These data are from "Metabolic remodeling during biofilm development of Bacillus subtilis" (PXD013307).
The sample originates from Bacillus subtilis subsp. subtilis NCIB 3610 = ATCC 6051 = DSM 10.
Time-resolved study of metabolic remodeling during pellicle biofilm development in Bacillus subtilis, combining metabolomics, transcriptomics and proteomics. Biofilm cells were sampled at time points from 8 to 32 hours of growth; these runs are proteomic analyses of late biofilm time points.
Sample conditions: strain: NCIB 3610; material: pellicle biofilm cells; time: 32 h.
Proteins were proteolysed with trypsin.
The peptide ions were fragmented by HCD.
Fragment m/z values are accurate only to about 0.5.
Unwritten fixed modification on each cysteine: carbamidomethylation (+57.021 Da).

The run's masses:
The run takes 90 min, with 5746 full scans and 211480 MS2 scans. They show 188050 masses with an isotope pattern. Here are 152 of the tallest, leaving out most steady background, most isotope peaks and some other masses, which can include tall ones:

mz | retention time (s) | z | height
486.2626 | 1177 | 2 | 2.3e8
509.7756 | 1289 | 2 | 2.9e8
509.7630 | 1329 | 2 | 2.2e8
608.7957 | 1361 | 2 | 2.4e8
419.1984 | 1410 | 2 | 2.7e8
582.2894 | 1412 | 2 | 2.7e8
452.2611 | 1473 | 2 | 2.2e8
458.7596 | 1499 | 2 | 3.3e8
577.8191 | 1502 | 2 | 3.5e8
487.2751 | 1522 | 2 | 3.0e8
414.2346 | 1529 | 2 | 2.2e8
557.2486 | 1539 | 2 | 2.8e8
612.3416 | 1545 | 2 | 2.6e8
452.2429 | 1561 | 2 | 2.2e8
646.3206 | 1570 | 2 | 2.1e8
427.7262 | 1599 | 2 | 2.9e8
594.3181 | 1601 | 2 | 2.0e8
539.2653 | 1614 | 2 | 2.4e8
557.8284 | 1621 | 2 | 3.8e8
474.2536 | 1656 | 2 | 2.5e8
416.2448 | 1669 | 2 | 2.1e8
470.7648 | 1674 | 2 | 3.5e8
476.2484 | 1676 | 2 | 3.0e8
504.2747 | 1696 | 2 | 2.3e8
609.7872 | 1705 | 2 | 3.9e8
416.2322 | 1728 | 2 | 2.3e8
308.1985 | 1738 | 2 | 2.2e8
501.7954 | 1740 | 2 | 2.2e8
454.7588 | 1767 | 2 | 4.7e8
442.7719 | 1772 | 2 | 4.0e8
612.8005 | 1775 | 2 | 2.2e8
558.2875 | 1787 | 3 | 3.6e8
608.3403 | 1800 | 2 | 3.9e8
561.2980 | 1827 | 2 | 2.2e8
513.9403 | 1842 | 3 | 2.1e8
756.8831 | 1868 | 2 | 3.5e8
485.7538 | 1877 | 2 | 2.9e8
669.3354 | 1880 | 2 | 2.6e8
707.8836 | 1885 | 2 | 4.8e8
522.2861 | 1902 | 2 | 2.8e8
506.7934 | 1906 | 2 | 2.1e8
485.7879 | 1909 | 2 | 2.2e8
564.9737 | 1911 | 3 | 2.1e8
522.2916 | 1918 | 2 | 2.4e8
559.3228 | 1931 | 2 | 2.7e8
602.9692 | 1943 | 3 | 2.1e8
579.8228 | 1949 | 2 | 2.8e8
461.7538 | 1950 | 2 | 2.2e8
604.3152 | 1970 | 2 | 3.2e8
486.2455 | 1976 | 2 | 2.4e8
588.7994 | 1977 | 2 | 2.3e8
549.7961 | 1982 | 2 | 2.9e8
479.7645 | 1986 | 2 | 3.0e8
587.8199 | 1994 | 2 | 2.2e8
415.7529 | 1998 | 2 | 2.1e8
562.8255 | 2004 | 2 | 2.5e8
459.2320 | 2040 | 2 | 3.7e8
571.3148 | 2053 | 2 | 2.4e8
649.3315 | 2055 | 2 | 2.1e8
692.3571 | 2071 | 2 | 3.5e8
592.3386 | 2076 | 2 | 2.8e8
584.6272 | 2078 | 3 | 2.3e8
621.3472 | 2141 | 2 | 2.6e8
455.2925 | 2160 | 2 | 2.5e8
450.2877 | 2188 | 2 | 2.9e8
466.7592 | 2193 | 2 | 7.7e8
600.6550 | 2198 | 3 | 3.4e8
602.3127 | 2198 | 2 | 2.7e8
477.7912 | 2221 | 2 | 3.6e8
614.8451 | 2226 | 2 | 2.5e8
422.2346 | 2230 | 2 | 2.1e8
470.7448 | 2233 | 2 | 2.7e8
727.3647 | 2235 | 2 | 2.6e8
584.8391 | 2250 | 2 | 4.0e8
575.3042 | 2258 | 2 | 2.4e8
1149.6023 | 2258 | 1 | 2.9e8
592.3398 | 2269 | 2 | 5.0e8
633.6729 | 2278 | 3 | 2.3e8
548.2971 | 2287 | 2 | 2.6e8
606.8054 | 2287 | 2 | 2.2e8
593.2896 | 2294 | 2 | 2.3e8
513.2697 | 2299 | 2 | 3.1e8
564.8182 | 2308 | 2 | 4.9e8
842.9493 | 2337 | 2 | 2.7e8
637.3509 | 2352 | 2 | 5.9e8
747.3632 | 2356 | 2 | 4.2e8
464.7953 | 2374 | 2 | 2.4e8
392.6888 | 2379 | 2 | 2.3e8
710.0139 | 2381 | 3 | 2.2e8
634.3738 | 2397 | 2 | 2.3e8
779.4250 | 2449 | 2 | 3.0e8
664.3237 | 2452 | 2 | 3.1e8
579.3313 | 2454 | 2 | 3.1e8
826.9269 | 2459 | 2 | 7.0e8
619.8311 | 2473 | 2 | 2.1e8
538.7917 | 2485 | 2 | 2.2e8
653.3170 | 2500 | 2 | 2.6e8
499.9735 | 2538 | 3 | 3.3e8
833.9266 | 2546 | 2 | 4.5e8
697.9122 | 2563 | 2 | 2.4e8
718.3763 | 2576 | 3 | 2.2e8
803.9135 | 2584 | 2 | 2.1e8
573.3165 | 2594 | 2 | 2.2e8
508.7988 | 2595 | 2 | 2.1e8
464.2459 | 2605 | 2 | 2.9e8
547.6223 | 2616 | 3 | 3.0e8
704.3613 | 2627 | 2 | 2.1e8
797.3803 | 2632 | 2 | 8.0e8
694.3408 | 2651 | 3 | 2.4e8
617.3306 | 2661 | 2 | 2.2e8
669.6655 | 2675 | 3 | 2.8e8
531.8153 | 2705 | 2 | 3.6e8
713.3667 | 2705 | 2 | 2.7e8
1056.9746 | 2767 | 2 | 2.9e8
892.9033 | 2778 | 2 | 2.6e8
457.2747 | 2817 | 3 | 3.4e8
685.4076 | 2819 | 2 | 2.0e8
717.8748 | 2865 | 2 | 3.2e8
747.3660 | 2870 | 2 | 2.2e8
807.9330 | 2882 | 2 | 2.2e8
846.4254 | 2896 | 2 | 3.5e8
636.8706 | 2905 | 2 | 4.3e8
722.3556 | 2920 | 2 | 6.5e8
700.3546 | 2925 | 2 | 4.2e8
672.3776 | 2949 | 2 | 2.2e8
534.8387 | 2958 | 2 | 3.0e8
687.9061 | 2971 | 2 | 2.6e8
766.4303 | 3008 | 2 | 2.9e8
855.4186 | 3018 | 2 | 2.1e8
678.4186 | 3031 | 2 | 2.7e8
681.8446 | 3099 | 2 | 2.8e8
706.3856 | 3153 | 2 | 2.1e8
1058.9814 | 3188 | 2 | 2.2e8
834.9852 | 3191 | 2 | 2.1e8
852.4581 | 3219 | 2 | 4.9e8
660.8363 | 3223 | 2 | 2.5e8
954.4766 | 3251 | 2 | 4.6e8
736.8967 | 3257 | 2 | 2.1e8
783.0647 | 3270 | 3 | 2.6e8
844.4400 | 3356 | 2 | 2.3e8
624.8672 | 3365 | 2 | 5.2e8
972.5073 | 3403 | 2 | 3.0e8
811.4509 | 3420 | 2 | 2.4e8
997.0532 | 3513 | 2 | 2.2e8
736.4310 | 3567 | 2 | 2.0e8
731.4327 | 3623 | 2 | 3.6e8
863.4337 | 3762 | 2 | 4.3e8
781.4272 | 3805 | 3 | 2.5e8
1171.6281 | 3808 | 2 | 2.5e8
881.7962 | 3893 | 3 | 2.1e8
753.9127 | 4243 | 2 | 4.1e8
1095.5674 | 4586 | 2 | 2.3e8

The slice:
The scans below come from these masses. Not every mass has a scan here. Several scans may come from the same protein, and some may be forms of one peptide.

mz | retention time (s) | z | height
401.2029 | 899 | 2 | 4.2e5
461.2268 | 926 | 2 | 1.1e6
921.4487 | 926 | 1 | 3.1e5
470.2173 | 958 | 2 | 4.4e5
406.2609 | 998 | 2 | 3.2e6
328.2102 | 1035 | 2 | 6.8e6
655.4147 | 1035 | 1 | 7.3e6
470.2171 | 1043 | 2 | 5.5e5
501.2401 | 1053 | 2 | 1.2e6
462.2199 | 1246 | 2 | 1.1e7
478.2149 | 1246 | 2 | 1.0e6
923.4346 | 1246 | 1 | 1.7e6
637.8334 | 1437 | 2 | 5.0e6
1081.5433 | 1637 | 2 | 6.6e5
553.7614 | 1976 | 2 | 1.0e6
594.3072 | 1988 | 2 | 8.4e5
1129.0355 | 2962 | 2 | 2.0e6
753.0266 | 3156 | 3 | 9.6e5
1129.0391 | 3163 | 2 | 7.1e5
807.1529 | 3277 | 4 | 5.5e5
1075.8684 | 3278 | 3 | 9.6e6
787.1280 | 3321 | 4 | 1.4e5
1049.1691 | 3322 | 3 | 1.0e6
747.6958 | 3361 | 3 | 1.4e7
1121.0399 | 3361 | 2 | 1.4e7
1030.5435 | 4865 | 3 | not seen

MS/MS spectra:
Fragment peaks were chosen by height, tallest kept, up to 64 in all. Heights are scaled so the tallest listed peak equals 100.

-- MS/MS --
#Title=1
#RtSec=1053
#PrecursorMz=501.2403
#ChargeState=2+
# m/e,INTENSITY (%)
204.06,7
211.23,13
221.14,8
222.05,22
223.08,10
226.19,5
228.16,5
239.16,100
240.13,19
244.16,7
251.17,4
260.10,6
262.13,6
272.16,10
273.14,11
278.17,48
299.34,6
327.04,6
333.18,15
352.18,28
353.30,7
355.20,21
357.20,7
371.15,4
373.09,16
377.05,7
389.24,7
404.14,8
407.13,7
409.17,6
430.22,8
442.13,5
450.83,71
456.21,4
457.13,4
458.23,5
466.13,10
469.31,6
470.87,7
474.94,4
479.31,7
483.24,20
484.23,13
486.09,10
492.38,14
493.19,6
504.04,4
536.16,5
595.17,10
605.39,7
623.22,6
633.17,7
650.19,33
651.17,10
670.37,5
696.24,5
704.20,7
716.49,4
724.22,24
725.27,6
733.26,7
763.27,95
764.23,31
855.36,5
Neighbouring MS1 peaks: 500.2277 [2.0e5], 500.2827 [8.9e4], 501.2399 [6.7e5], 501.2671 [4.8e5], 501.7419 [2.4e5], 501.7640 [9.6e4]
Marked peaks:
y2 278.17
y3 407.13
y4 536.16
y5 650.19
y6 763.27
y7^2 450.83
b2 239.16
b3 352.18
b4 466.13
b5 595.17
b6 724.22
b7 855.36
y2-18 260.10
y5-17 633.17
y6-18^2 373.09
b2-18 221.14
a6 696.24
precursor-18^2 492.38
b3 13C 353.30
y5 13C 651.17
b6 13C 725.27
y6 13C 764.23
Match: THINEEMK, very strong
Source protein: Bifunctional malic/malolactic enzyme (ytsJ, O34962)

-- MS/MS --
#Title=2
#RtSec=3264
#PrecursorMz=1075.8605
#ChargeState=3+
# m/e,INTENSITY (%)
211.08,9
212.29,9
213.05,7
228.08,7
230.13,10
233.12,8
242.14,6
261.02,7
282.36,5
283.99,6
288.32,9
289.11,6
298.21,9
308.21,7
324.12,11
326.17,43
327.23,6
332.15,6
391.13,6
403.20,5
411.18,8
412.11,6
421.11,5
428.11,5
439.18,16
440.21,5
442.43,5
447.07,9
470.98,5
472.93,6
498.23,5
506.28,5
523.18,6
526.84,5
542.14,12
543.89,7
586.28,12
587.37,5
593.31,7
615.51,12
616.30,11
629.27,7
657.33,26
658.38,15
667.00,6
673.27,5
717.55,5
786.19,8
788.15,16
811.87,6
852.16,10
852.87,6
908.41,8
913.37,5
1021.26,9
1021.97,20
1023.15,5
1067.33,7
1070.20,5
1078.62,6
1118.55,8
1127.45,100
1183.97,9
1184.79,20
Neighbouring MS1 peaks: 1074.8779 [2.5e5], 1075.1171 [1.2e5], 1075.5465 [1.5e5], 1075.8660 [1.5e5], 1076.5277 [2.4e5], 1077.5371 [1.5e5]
Marked peaks:
y14^2 673.27
y16^2 786.19
y17^2 852.16
y18^2 908.41
y20^2 1021.97
y21^2 1078.62
y22^2 1127.45
y23^2 1183.97
b3 326.17
b4 439.18
b5 586.28
b6 657.33
b3-18 308.21
a3 298.21
b4 13C 440.21
b5 13C 587.37
b6 13C 658.38
Match: DPIIFAMANPNPEIMPEDAREAGASVVGTGR, very strong
Source protein: Bifunctional malic/malolactic enzyme (ytsJ, O34962)

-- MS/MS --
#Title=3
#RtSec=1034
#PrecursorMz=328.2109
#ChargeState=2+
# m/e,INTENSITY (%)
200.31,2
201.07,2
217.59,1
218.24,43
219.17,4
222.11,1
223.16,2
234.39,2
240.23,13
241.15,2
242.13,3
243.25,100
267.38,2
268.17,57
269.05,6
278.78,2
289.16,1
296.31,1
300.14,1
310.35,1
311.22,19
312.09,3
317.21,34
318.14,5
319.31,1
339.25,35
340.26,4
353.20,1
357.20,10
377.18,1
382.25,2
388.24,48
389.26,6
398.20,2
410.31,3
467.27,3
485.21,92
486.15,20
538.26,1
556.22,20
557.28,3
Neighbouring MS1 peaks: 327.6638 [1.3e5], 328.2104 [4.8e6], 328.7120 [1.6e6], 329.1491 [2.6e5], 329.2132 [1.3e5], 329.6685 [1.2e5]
Marked peaks:
y2 218.24
y3 317.21
y4 388.24
y5 485.21
y5^2 243.25
y6 556.22
b3 268.17
b4 339.25
y5-18 467.27
a3 240.23
a4 311.22
a5 410.31
y4 13C 389.26
y5 13C 486.15
y6 13C 557.28
Match: VAPAVAK, very strong
Source protein: Bifunctional malic/malolactic enzyme (ytsJ, O34962)

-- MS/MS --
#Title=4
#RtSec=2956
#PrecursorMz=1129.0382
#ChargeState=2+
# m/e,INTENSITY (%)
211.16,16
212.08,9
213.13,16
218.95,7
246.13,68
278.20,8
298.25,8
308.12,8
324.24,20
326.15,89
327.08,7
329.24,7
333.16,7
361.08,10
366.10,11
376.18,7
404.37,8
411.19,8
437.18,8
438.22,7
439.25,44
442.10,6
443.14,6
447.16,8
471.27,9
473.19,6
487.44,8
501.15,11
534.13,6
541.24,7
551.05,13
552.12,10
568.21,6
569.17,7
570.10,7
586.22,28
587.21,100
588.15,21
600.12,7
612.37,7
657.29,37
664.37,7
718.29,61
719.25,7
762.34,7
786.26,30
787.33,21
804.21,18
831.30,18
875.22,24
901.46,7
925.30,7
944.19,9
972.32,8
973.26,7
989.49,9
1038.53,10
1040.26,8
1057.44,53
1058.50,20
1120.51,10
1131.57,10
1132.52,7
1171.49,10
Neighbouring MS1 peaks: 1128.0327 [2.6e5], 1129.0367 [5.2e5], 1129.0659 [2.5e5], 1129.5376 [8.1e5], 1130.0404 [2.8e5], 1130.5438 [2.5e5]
Relative to scan 2, the neutral mass is about 968.50 Da lighter. Recurring here: scan 2's b3, b4, b5 and b6.
Marked peaks:
y2 246.13
y3 361.08
y5 587.21
y6 718.29
y7 831.30
y9 1057.44
y10 1171.49
b2 213.13
b3 326.15
b4 439.25
b5 586.22
b6 657.29
b7 804.21
b9 989.49
y4-17 473.19
y5-18 569.17
y5-17 570.10
b3-18 308.12
b5-18 568.21
b7-18 786.26
b9-17 972.32
a3 298.25
a4 411.19
y5 13C 588.15
y6 13C 719.25
y9 13C 1058.50
Match: DPIIFAM(+15.99)ANPNPEIMPEDAR, very strong
Source protein: Bifunctional malic/malolactic enzyme (ytsJ, O34962)

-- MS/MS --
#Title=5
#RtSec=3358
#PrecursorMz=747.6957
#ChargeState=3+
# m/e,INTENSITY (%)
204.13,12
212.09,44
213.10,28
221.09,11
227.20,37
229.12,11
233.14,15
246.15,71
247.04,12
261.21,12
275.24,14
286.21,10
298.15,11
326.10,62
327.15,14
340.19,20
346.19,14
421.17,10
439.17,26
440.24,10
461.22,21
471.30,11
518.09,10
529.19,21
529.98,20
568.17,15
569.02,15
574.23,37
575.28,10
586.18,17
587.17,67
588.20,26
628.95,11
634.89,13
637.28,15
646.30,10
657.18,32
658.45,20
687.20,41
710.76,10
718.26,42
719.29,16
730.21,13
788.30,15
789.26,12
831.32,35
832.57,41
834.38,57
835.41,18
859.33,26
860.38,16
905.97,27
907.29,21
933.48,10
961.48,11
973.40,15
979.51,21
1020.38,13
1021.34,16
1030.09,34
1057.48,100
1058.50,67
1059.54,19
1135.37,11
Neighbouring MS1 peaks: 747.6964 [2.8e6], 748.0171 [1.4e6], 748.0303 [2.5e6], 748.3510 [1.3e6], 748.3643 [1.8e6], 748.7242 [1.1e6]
Relative to scan 4, this peptide measures about 16.00 Da lighter. Recurring here: that scan's b3, b4, b6, y2, y5, y6, y7 and y9. Shifted by that mass: scan 4's b7 to 788.30, b9 to 973.40.
Marked peaks:
y2 246.15
y5 587.17
y6 718.26
y7 831.32
y9 1057.48
y9^2 529.19
y11^2 634.89
b3 326.10
b4 439.17
b6 657.18
b7 788.30
b8 859.33
b9 973.40
b4-18 421.17
a3 298.15
b5 or y10^2 586.18
b4 13C 440.24
y5 13C 588.20
y6 13C 719.29
b8 13C 860.38
y9 13C 1058.50
Match: DPIIFAMANPNPEIMPEDAR, very strong
Source protein: Bifunctional malic/malolactic enzyme (ytsJ, O34962)

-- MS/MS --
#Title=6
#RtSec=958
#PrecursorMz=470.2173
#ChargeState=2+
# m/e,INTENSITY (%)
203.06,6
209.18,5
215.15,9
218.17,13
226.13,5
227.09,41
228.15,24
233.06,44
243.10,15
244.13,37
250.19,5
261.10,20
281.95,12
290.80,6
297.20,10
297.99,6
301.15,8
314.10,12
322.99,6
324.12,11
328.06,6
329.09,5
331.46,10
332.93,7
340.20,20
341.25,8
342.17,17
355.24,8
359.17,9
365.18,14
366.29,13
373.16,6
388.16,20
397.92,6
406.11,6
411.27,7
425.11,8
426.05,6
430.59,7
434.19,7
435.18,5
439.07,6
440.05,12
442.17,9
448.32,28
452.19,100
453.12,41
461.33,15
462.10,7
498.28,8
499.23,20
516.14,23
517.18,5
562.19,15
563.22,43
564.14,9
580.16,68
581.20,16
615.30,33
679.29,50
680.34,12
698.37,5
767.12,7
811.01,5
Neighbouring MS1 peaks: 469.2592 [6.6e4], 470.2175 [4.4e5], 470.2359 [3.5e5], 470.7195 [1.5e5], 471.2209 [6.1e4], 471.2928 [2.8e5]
Marked peaks:
y2 218.17
y3 365.18
y4 452.19
y4^2 227.09
y5 580.16
y5^2 290.80
y6 679.29
y6^2 340.20
b2 261.10
y4-18 434.19
y5-17 563.22
b2-18 243.10
b3-18 342.17
a2 233.06
precursor-18^2 461.33
y4 13C 453.12
y5-17 13C 564.14
y5 13C 581.20
y6 13C 680.34
Match: EMVQSM(+15.99)AK, very strong
Source protein: Bifunctional malic/malolactic enzyme (ytsJ, O34962)

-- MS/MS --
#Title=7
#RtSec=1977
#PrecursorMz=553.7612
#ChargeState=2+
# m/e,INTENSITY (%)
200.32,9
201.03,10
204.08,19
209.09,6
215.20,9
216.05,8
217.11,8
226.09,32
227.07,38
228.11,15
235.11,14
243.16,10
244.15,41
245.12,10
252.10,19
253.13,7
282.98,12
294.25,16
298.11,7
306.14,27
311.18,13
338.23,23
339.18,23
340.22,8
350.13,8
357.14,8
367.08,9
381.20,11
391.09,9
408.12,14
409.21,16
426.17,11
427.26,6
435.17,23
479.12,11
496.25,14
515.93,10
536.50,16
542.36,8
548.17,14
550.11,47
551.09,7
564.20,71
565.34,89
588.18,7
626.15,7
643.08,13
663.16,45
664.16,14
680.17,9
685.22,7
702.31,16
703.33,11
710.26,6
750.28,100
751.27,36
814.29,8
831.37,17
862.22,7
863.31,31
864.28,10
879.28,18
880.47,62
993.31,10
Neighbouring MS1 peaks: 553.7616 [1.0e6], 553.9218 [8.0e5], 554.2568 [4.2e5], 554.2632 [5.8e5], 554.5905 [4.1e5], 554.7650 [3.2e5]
Marked peaks:
y2 306.14
y3 435.17
y4 550.11
y5 663.16
y6 750.28
y7 863.31
b2 244.15
b3 357.14
b2-18 226.09
b2-17 227.07
b3-18 339.18
b4-18 426.17
y4 13C 551.09
y5 13C 664.16
y6 13C 751.27
y7 13C 864.28
Match: ENLSLDEMR, very strong
Source protein: Uncharacterized protein YhbD (yhbD, P97032)

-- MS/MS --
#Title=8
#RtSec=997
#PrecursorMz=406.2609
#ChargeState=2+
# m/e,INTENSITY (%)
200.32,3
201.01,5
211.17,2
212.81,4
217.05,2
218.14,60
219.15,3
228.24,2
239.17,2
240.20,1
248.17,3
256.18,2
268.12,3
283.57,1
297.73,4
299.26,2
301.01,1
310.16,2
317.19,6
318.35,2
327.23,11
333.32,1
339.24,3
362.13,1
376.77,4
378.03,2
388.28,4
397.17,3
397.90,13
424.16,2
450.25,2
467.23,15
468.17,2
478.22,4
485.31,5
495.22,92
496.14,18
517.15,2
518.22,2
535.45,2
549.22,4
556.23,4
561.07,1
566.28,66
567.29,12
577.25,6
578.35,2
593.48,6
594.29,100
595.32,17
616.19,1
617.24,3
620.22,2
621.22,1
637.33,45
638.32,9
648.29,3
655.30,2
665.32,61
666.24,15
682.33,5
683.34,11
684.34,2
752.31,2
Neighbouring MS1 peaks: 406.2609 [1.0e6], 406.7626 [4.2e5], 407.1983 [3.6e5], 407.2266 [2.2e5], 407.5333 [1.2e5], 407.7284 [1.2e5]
Compared with scan 3, this peptide measures about 156.10 Da heavier. Recurring here: that scan's y2, y3, y4, y5 and y6. Moved by the same mass: scan 3's b4 to 495.22 (b5 here).
Marked peaks:
y2 218.14
y3 317.19
y4 388.28
y5 485.31
y6 556.23
b2 256.18
b3 327.23
b5 495.22
b6 594.29
b7 665.32
y2-17 201.01
b3-17 310.16
b5-17 478.22
b6-17 577.25
b7-17 648.29
a2 228.24
a5 or y5-18 467.23
b5 13C 496.14
b6-17 13C 578.35
b6 13C 595.32
b7 13C 666.24
Match: RVAPAVAK, very strong
Source protein: Bifunctional malic/malolactic enzyme (ytsJ, O34962)

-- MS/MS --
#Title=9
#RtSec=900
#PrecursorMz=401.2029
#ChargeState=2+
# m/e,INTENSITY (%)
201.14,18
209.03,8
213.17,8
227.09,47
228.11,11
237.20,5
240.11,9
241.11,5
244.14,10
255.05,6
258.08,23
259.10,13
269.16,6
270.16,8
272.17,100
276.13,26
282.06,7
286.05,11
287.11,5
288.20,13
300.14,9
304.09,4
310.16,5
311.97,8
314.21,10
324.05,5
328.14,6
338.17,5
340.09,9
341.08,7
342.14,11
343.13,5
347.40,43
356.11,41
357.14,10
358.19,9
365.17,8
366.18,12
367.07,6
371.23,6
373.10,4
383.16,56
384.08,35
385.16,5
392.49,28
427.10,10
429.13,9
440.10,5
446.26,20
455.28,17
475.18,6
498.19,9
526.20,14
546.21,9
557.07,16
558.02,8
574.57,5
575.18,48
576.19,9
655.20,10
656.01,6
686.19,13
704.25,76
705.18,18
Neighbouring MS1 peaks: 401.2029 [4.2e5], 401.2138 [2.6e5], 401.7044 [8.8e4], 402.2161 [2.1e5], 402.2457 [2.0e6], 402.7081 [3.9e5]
Marked peaks:
y2 276.13
y4 446.26
y5 575.18
y5^2 288.20
y6 704.25
b2 227.09
b3 356.11
b4 455.28
b5 526.20
b6 655.20
b2-18 209.03
b3-18 338.17
a3 328.14
b3 13C 357.14
y5 13C 576.19
y6 13C 705.18
Match: PEEVAEK, very strong
Source protein: Bifunctional malic/malolactic enzyme (ytsJ, O34962)

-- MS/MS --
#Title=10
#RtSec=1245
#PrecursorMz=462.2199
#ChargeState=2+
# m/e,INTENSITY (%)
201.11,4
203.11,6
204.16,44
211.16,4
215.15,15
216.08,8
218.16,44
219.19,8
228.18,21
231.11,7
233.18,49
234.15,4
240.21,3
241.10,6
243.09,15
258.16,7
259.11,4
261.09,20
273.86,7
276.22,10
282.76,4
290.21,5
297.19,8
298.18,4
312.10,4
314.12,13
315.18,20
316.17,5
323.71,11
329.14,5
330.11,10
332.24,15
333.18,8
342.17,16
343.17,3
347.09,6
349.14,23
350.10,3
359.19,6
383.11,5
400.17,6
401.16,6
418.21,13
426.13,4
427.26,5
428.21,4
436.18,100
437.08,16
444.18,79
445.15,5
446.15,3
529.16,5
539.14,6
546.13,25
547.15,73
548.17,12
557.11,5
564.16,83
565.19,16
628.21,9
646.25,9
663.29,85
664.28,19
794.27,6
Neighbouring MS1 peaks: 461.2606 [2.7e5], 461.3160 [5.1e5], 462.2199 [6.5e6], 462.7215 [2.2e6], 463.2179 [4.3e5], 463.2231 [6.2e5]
Relative to scan 6, the neutral mass is about 15.99 Da lighter. Recurring here: scan 6's b2 and y2. Shifted by that mass: scan 6's y3 to 349.14, y4 to 436.18, y5 to 564.16, y6 to 663.29.
Marked peaks:
y2 218.16
y3 349.14
y4 436.18
y5 564.16
y6 663.29
y7 794.27
b2 261.09
y2-17 201.11
y4-18 418.21
y6-17 646.25
b2-18 243.09
b3-18 342.17
b5-18 557.11
a2 233.18
y6^2 or a3 332.24
y3 13C 350.10
y4 13C 437.08
y5 13C 565.19
y6 13C 664.28
Match: EMVQSMAK, very strong
Source protein: Bifunctional malic/malolactic enzyme (ytsJ, O34962)

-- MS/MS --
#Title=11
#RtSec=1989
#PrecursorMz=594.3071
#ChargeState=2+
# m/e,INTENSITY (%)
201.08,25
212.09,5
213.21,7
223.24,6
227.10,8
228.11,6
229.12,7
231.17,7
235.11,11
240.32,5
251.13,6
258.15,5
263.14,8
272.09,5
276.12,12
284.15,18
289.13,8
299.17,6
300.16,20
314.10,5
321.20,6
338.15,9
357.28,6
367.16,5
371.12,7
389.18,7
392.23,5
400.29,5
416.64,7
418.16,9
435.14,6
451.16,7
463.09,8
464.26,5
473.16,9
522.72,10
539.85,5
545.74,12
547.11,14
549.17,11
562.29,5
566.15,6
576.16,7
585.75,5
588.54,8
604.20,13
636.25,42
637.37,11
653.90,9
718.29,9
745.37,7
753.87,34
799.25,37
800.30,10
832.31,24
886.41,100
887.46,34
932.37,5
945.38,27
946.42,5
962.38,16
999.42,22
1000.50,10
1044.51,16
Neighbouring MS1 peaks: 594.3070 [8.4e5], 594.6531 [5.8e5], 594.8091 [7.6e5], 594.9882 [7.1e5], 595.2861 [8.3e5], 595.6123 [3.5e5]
Marked peaks:
y2 338.15
y3 451.16
y5 636.25
y6 799.25
y6^2 400.29
y7 886.41
y8 999.42
b4 389.18
y2-17 321.20
y4-17 562.29
b3-18 284.15
b4-18 371.12
b8-18 832.31
y5 13C 637.37
y6 13C 800.30
y7 13C 887.46
y8 13C 1000.50
Match: TSISYGQLYR, strong
Source protein: Uncharacterized protein YhbD (yhbD, P97032)

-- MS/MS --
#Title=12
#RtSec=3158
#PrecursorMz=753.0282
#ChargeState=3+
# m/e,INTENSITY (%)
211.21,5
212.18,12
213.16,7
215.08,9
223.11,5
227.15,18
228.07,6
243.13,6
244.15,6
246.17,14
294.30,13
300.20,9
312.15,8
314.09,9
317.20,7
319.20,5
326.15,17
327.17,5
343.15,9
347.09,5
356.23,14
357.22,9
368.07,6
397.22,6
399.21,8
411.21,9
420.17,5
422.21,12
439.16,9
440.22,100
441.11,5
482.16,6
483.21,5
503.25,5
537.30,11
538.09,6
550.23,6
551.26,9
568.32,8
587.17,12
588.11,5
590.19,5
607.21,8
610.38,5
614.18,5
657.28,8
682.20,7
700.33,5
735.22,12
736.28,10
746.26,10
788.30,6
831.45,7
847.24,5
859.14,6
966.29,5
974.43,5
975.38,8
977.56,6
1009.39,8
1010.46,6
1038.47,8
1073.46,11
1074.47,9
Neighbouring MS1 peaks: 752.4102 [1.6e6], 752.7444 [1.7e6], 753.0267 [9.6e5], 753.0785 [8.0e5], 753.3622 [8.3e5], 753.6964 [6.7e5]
The same neutral mass as scan 4, at another charge, but 3 min later. A modification may sit on another residue here, which would move the fragments between the two sites. The peaks in common include that scan's b3, b4, b6, y2 and y5.
Marked peaks:
y2 246.17
y5 587.17
y5^2 294.30
y9 1073.46
y9^2 537.30
y13^2 735.22
b3 326.15
b4 439.16
b6 657.28
b7 788.30
y3-18 343.15
b5-18 568.32
a4 411.21
a8 831.45
y5 13C 588.11
y9 13C 1074.47
Match: DPIIFAMANPNPEIM(+15.99)PEDAR, very strong
Source protein: Bifunctional malic/malolactic enzyme (ytsJ, O34962)

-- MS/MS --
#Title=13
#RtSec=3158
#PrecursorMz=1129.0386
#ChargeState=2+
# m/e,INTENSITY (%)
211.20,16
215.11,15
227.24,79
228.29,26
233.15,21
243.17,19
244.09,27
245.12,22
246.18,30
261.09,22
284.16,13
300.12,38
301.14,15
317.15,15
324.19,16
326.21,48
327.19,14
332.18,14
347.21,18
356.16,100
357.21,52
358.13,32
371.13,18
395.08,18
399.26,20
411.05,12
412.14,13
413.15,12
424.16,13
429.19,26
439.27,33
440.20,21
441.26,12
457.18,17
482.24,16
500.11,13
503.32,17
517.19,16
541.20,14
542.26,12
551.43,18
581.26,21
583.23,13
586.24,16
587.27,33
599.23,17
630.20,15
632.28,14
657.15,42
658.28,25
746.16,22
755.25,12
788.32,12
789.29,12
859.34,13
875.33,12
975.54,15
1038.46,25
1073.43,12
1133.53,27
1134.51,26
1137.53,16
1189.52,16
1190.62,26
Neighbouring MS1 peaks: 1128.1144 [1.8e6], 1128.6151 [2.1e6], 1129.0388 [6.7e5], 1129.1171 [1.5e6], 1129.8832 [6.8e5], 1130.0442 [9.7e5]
Same neutral mass as scan 12, at another charge and at about the same time. Shared peaks include scan 12's b3, b4, b7, y2, y5 and y9.
Marked peaks:
y2 246.18
y5 587.27
y9 1073.43
b3 326.21
b4 439.27
b5 586.24
b7 788.32
b8 859.34
Match: DPIIFAMANPNPEIM(+15.99)PEDAR, strong
Source protein: Bifunctional malic/malolactic enzyme (ytsJ, O34962)

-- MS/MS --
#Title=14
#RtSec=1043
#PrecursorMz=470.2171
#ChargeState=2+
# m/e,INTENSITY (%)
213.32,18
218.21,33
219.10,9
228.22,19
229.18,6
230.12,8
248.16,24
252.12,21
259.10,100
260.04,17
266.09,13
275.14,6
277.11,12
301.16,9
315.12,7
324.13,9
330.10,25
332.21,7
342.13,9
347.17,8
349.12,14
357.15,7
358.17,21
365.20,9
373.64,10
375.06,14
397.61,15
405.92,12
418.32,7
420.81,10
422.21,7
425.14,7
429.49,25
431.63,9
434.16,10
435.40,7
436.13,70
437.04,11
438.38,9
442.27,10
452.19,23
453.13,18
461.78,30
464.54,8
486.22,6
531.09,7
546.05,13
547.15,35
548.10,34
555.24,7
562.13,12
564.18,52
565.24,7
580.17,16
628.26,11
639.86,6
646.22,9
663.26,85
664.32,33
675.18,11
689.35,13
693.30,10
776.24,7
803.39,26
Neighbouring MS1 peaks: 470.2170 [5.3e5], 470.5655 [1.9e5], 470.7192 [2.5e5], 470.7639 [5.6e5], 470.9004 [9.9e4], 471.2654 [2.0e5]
Relative to scan 10, this peptide measures about 15.99 Da heavier. Recurring here: scan 10's y2, y3, y4, y5 and y6. Moved by the same mass: that scan's b2 to 277.11.
Marked peaks:
y2 218.21
y3 349.12
y4 436.13
y5 564.18
y6 663.26
b2 277.11
y5-17 547.15
y6-17 646.22
b2-18 259.10
b4-18 486.22
b7-17 776.24
y4 13C 437.04
y5 13C 565.24
y6 13C 664.32
Match: EM(+15.99)VQSMAK, very strong
Source protein: Bifunctional malic/malolactic enzyme (ytsJ, O34962)

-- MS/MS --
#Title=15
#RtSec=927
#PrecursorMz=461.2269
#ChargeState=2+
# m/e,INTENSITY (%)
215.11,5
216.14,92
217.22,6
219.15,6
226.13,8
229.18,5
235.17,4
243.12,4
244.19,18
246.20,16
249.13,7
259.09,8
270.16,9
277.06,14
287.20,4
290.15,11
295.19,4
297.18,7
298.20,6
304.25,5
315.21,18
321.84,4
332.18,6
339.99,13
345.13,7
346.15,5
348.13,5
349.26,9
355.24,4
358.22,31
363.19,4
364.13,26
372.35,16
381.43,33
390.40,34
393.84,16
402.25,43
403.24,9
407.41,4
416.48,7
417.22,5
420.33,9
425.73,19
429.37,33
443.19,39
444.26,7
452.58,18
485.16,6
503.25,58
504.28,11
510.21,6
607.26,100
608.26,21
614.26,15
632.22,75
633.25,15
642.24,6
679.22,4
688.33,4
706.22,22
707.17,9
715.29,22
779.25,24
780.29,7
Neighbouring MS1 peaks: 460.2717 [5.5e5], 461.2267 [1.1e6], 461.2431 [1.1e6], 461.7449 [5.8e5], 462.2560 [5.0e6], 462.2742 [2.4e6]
Marked peaks:
y2 246.20
y3 345.13
y4 402.25
y5 503.25
y6 632.22
y7 779.25
y7^2 390.40
y8^2 425.73
b3 290.15
y2-17 229.18
y5-18 485.16
y6-18 614.26
y4 13C 403.24
y5 13C 504.28
y6 13C 633.25
y7 13C 780.29
Match: AAM(+15.99)ETGVAR, very strong
Source protein: Bifunctional malic/malolactic enzyme (ytsJ, O34962)

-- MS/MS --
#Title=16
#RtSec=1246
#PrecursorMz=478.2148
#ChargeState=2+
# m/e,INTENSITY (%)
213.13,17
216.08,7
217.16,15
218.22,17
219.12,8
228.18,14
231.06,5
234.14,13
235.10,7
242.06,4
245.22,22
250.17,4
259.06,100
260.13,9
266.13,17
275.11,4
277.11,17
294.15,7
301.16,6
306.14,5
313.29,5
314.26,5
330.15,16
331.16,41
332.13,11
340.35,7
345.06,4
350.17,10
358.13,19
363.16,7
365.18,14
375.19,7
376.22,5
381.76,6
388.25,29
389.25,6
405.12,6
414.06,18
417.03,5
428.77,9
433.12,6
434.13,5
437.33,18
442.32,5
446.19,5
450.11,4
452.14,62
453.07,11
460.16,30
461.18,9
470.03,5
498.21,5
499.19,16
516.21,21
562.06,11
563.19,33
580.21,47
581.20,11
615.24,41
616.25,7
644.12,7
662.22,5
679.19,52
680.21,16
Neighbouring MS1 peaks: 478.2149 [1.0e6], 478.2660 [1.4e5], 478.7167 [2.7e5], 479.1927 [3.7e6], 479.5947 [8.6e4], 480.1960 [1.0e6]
Compared with scan 6, the neutral mass is about 16.00 Da heavier. Recurring here: scan 6's y2, y3, y4, y5 and y6. Shifted by that mass: that scan's b2 to 277.11.
Marked peaks:
y2 218.22
y3 365.18
y4 452.14
y5 580.21
y6 679.19
b2 277.11
b2-18 259.06
b3-18 358.13
y5-17 or a5 563.19
y4 13C 453.07
y5 13C 581.20
y6 13C 680.21
Match: EM(+15.99)VQSM(+15.99)AK, very strong
Source protein: Bifunctional malic/malolactic enzyme (ytsJ, O34962)

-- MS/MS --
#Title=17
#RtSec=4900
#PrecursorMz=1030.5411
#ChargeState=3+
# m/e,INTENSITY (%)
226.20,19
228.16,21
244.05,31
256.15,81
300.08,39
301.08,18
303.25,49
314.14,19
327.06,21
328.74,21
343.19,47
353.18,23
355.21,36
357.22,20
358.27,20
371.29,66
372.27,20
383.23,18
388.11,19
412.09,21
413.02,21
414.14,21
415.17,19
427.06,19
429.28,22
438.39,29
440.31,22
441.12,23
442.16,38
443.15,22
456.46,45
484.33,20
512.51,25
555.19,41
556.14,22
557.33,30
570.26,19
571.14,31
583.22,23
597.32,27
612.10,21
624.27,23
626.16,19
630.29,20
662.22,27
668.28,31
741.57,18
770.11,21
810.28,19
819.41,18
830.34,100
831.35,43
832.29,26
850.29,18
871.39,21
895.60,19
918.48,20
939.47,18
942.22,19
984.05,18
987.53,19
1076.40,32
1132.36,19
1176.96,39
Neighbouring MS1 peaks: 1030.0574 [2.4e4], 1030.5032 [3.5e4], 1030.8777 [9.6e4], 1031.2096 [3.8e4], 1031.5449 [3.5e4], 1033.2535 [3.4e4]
Marked peaks:
y2 303.25
y5 662.22
y7 830.34
y16^2 918.48
y19^2 1076.40
y20^2 1132.36
b3 256.15
b4 355.21
b5 484.33
b6 555.19
b7 668.28
b10 939.47
a3 228.16
y7 13C 831.35
Match: IAAVEAIASLVSEDELSADYVIPAPFDKR, strong
Source protein: Bifunctional malic/malolactic enzyme (ytsJ, O34962)

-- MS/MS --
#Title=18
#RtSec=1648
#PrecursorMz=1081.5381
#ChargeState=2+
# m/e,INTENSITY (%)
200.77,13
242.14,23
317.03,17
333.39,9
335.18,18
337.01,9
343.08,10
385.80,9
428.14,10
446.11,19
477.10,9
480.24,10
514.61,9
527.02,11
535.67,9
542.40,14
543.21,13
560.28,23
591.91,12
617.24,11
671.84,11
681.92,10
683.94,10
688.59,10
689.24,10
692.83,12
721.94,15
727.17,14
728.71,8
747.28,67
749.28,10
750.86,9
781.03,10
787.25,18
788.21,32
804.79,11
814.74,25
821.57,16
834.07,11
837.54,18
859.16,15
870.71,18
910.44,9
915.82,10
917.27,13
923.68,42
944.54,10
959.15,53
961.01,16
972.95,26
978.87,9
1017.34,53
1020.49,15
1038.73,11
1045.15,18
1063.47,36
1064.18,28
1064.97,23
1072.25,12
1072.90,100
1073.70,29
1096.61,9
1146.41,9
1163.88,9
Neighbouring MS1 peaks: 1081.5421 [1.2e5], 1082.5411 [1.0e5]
Marked peaks:
y3 317.03
y4 446.11
y5 560.28
y7 787.25
y17^2 961.01
y18^2 1017.34
b3 242.14
b7 747.28
b11 1146.41
b17^2 923.68
y4-18 428.14
precursor-18^2 1072.90
Match: GAIYEGRPNGMNDVKNEVAK, very strong
Source protein: Bifunctional malic/malolactic enzyme (ytsJ, O34962)

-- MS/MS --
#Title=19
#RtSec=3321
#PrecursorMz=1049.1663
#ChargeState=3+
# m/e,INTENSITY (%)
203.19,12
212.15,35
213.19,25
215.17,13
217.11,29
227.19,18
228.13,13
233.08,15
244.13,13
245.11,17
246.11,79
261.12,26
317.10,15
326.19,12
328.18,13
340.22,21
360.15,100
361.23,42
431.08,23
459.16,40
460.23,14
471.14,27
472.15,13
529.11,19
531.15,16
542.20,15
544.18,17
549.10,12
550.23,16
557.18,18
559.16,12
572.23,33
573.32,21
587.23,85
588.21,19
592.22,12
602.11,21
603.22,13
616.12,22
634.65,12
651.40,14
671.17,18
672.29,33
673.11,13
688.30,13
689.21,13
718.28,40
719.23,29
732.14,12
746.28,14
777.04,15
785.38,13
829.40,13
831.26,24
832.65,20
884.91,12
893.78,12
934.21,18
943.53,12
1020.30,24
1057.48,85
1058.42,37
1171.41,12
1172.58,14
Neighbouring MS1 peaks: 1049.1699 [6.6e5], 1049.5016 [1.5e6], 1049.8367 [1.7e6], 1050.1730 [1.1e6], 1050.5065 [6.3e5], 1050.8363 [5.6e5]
Against scan 5, the neutral mass is about 904.41 Da heavier. Shared peaks include that scan's y2, y5, y6, y7 and y9.
Marked peaks:
y2 246.11
y5 587.23
y6 718.28
y7 831.26
y9 1057.48
y10 1171.41
b2 261.12
b3 360.15
b12^2 672.29
b4-17 471.14
b5-18 557.18
b6-17 689.21
a2 233.08
y5 13C 588.21
y9 13C 1058.42
Match: EMVQSMAKDPIIFAMANPNPEIMPEDAR, very strong
Source protein: Bifunctional malic/malolactic enzyme (ytsJ, O34962)

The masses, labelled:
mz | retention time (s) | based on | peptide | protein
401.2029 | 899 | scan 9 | PEEVAEK | ytsJ
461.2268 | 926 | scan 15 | AAM(+15.99)ETGVAR | ytsJ
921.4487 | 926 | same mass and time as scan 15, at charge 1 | AAM(+15.99)ETGVAR | ytsJ
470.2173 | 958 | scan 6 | EMVQSM(+15.99)AK | ytsJ
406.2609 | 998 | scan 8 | RVAPAVAK | ytsJ
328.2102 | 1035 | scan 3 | VAPAVAK | ytsJ
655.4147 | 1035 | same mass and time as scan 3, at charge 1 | VAPAVAK | ytsJ
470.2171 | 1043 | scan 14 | EM(+15.99)VQSMAK | ytsJ
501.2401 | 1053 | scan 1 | THINEEMK | ytsJ
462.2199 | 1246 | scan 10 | EMVQSMAK | ytsJ
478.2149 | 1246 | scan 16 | EM(+15.99)VQSM(+15.99)AK | ytsJ
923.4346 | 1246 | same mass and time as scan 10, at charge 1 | EMVQSMAK | ytsJ
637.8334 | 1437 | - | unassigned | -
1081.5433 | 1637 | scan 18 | GAIYEGRPNGMNDVKNEVAK | ytsJ
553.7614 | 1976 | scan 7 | ENLSLDEMR | yhbD
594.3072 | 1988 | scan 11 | TSISYGQLYR | yhbD
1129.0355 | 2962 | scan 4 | DPIIFAM(+15.99)ANPNPEIMPEDAR | ytsJ
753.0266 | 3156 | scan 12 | DPIIFAMANPNPEIM(+15.99)PEDAR | ytsJ
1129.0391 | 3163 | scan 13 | DPIIFAMANPNPEIM(+15.99)PEDAR | ytsJ
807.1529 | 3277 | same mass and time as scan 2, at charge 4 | DPIIFAMANPNPEIMPEDAREAGASVVGTGR | ytsJ
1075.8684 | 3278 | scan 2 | DPIIFAMANPNPEIMPEDAREAGASVVGTGR | ytsJ
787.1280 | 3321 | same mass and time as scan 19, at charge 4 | EMVQSMAKDPIIFAMANPNPEIMPEDAR | ytsJ
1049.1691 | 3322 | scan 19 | EMVQSMAKDPIIFAMANPNPEIMPEDAR | ytsJ
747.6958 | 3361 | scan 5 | DPIIFAMANPNPEIMPEDAR | ytsJ
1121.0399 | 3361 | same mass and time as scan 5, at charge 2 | DPIIFAMANPNPEIMPEDAR | ytsJ
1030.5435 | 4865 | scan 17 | IAAVEAIASLVSEDELSADYVIPAPFDKR | ytsJ

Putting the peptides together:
- Scans 1, 2, 3, 4, 5, 6, 8, 9, 10, 12, 13, 14, 15, 16, 17, 18 and 19: 11 peptides of Bifunctional malic/malolactic enzyme (ytsJ, O34962). These scans cover residues 218-237, 270-308, 334-377, 382-390 and 395-401 of its 410 residues.
- Scans 7 and 11: 2 peptides of Uncharacterized protein YhbD (yhbD, P97032). These scans cover residues 40-49 and 91-99 of its 238 residues.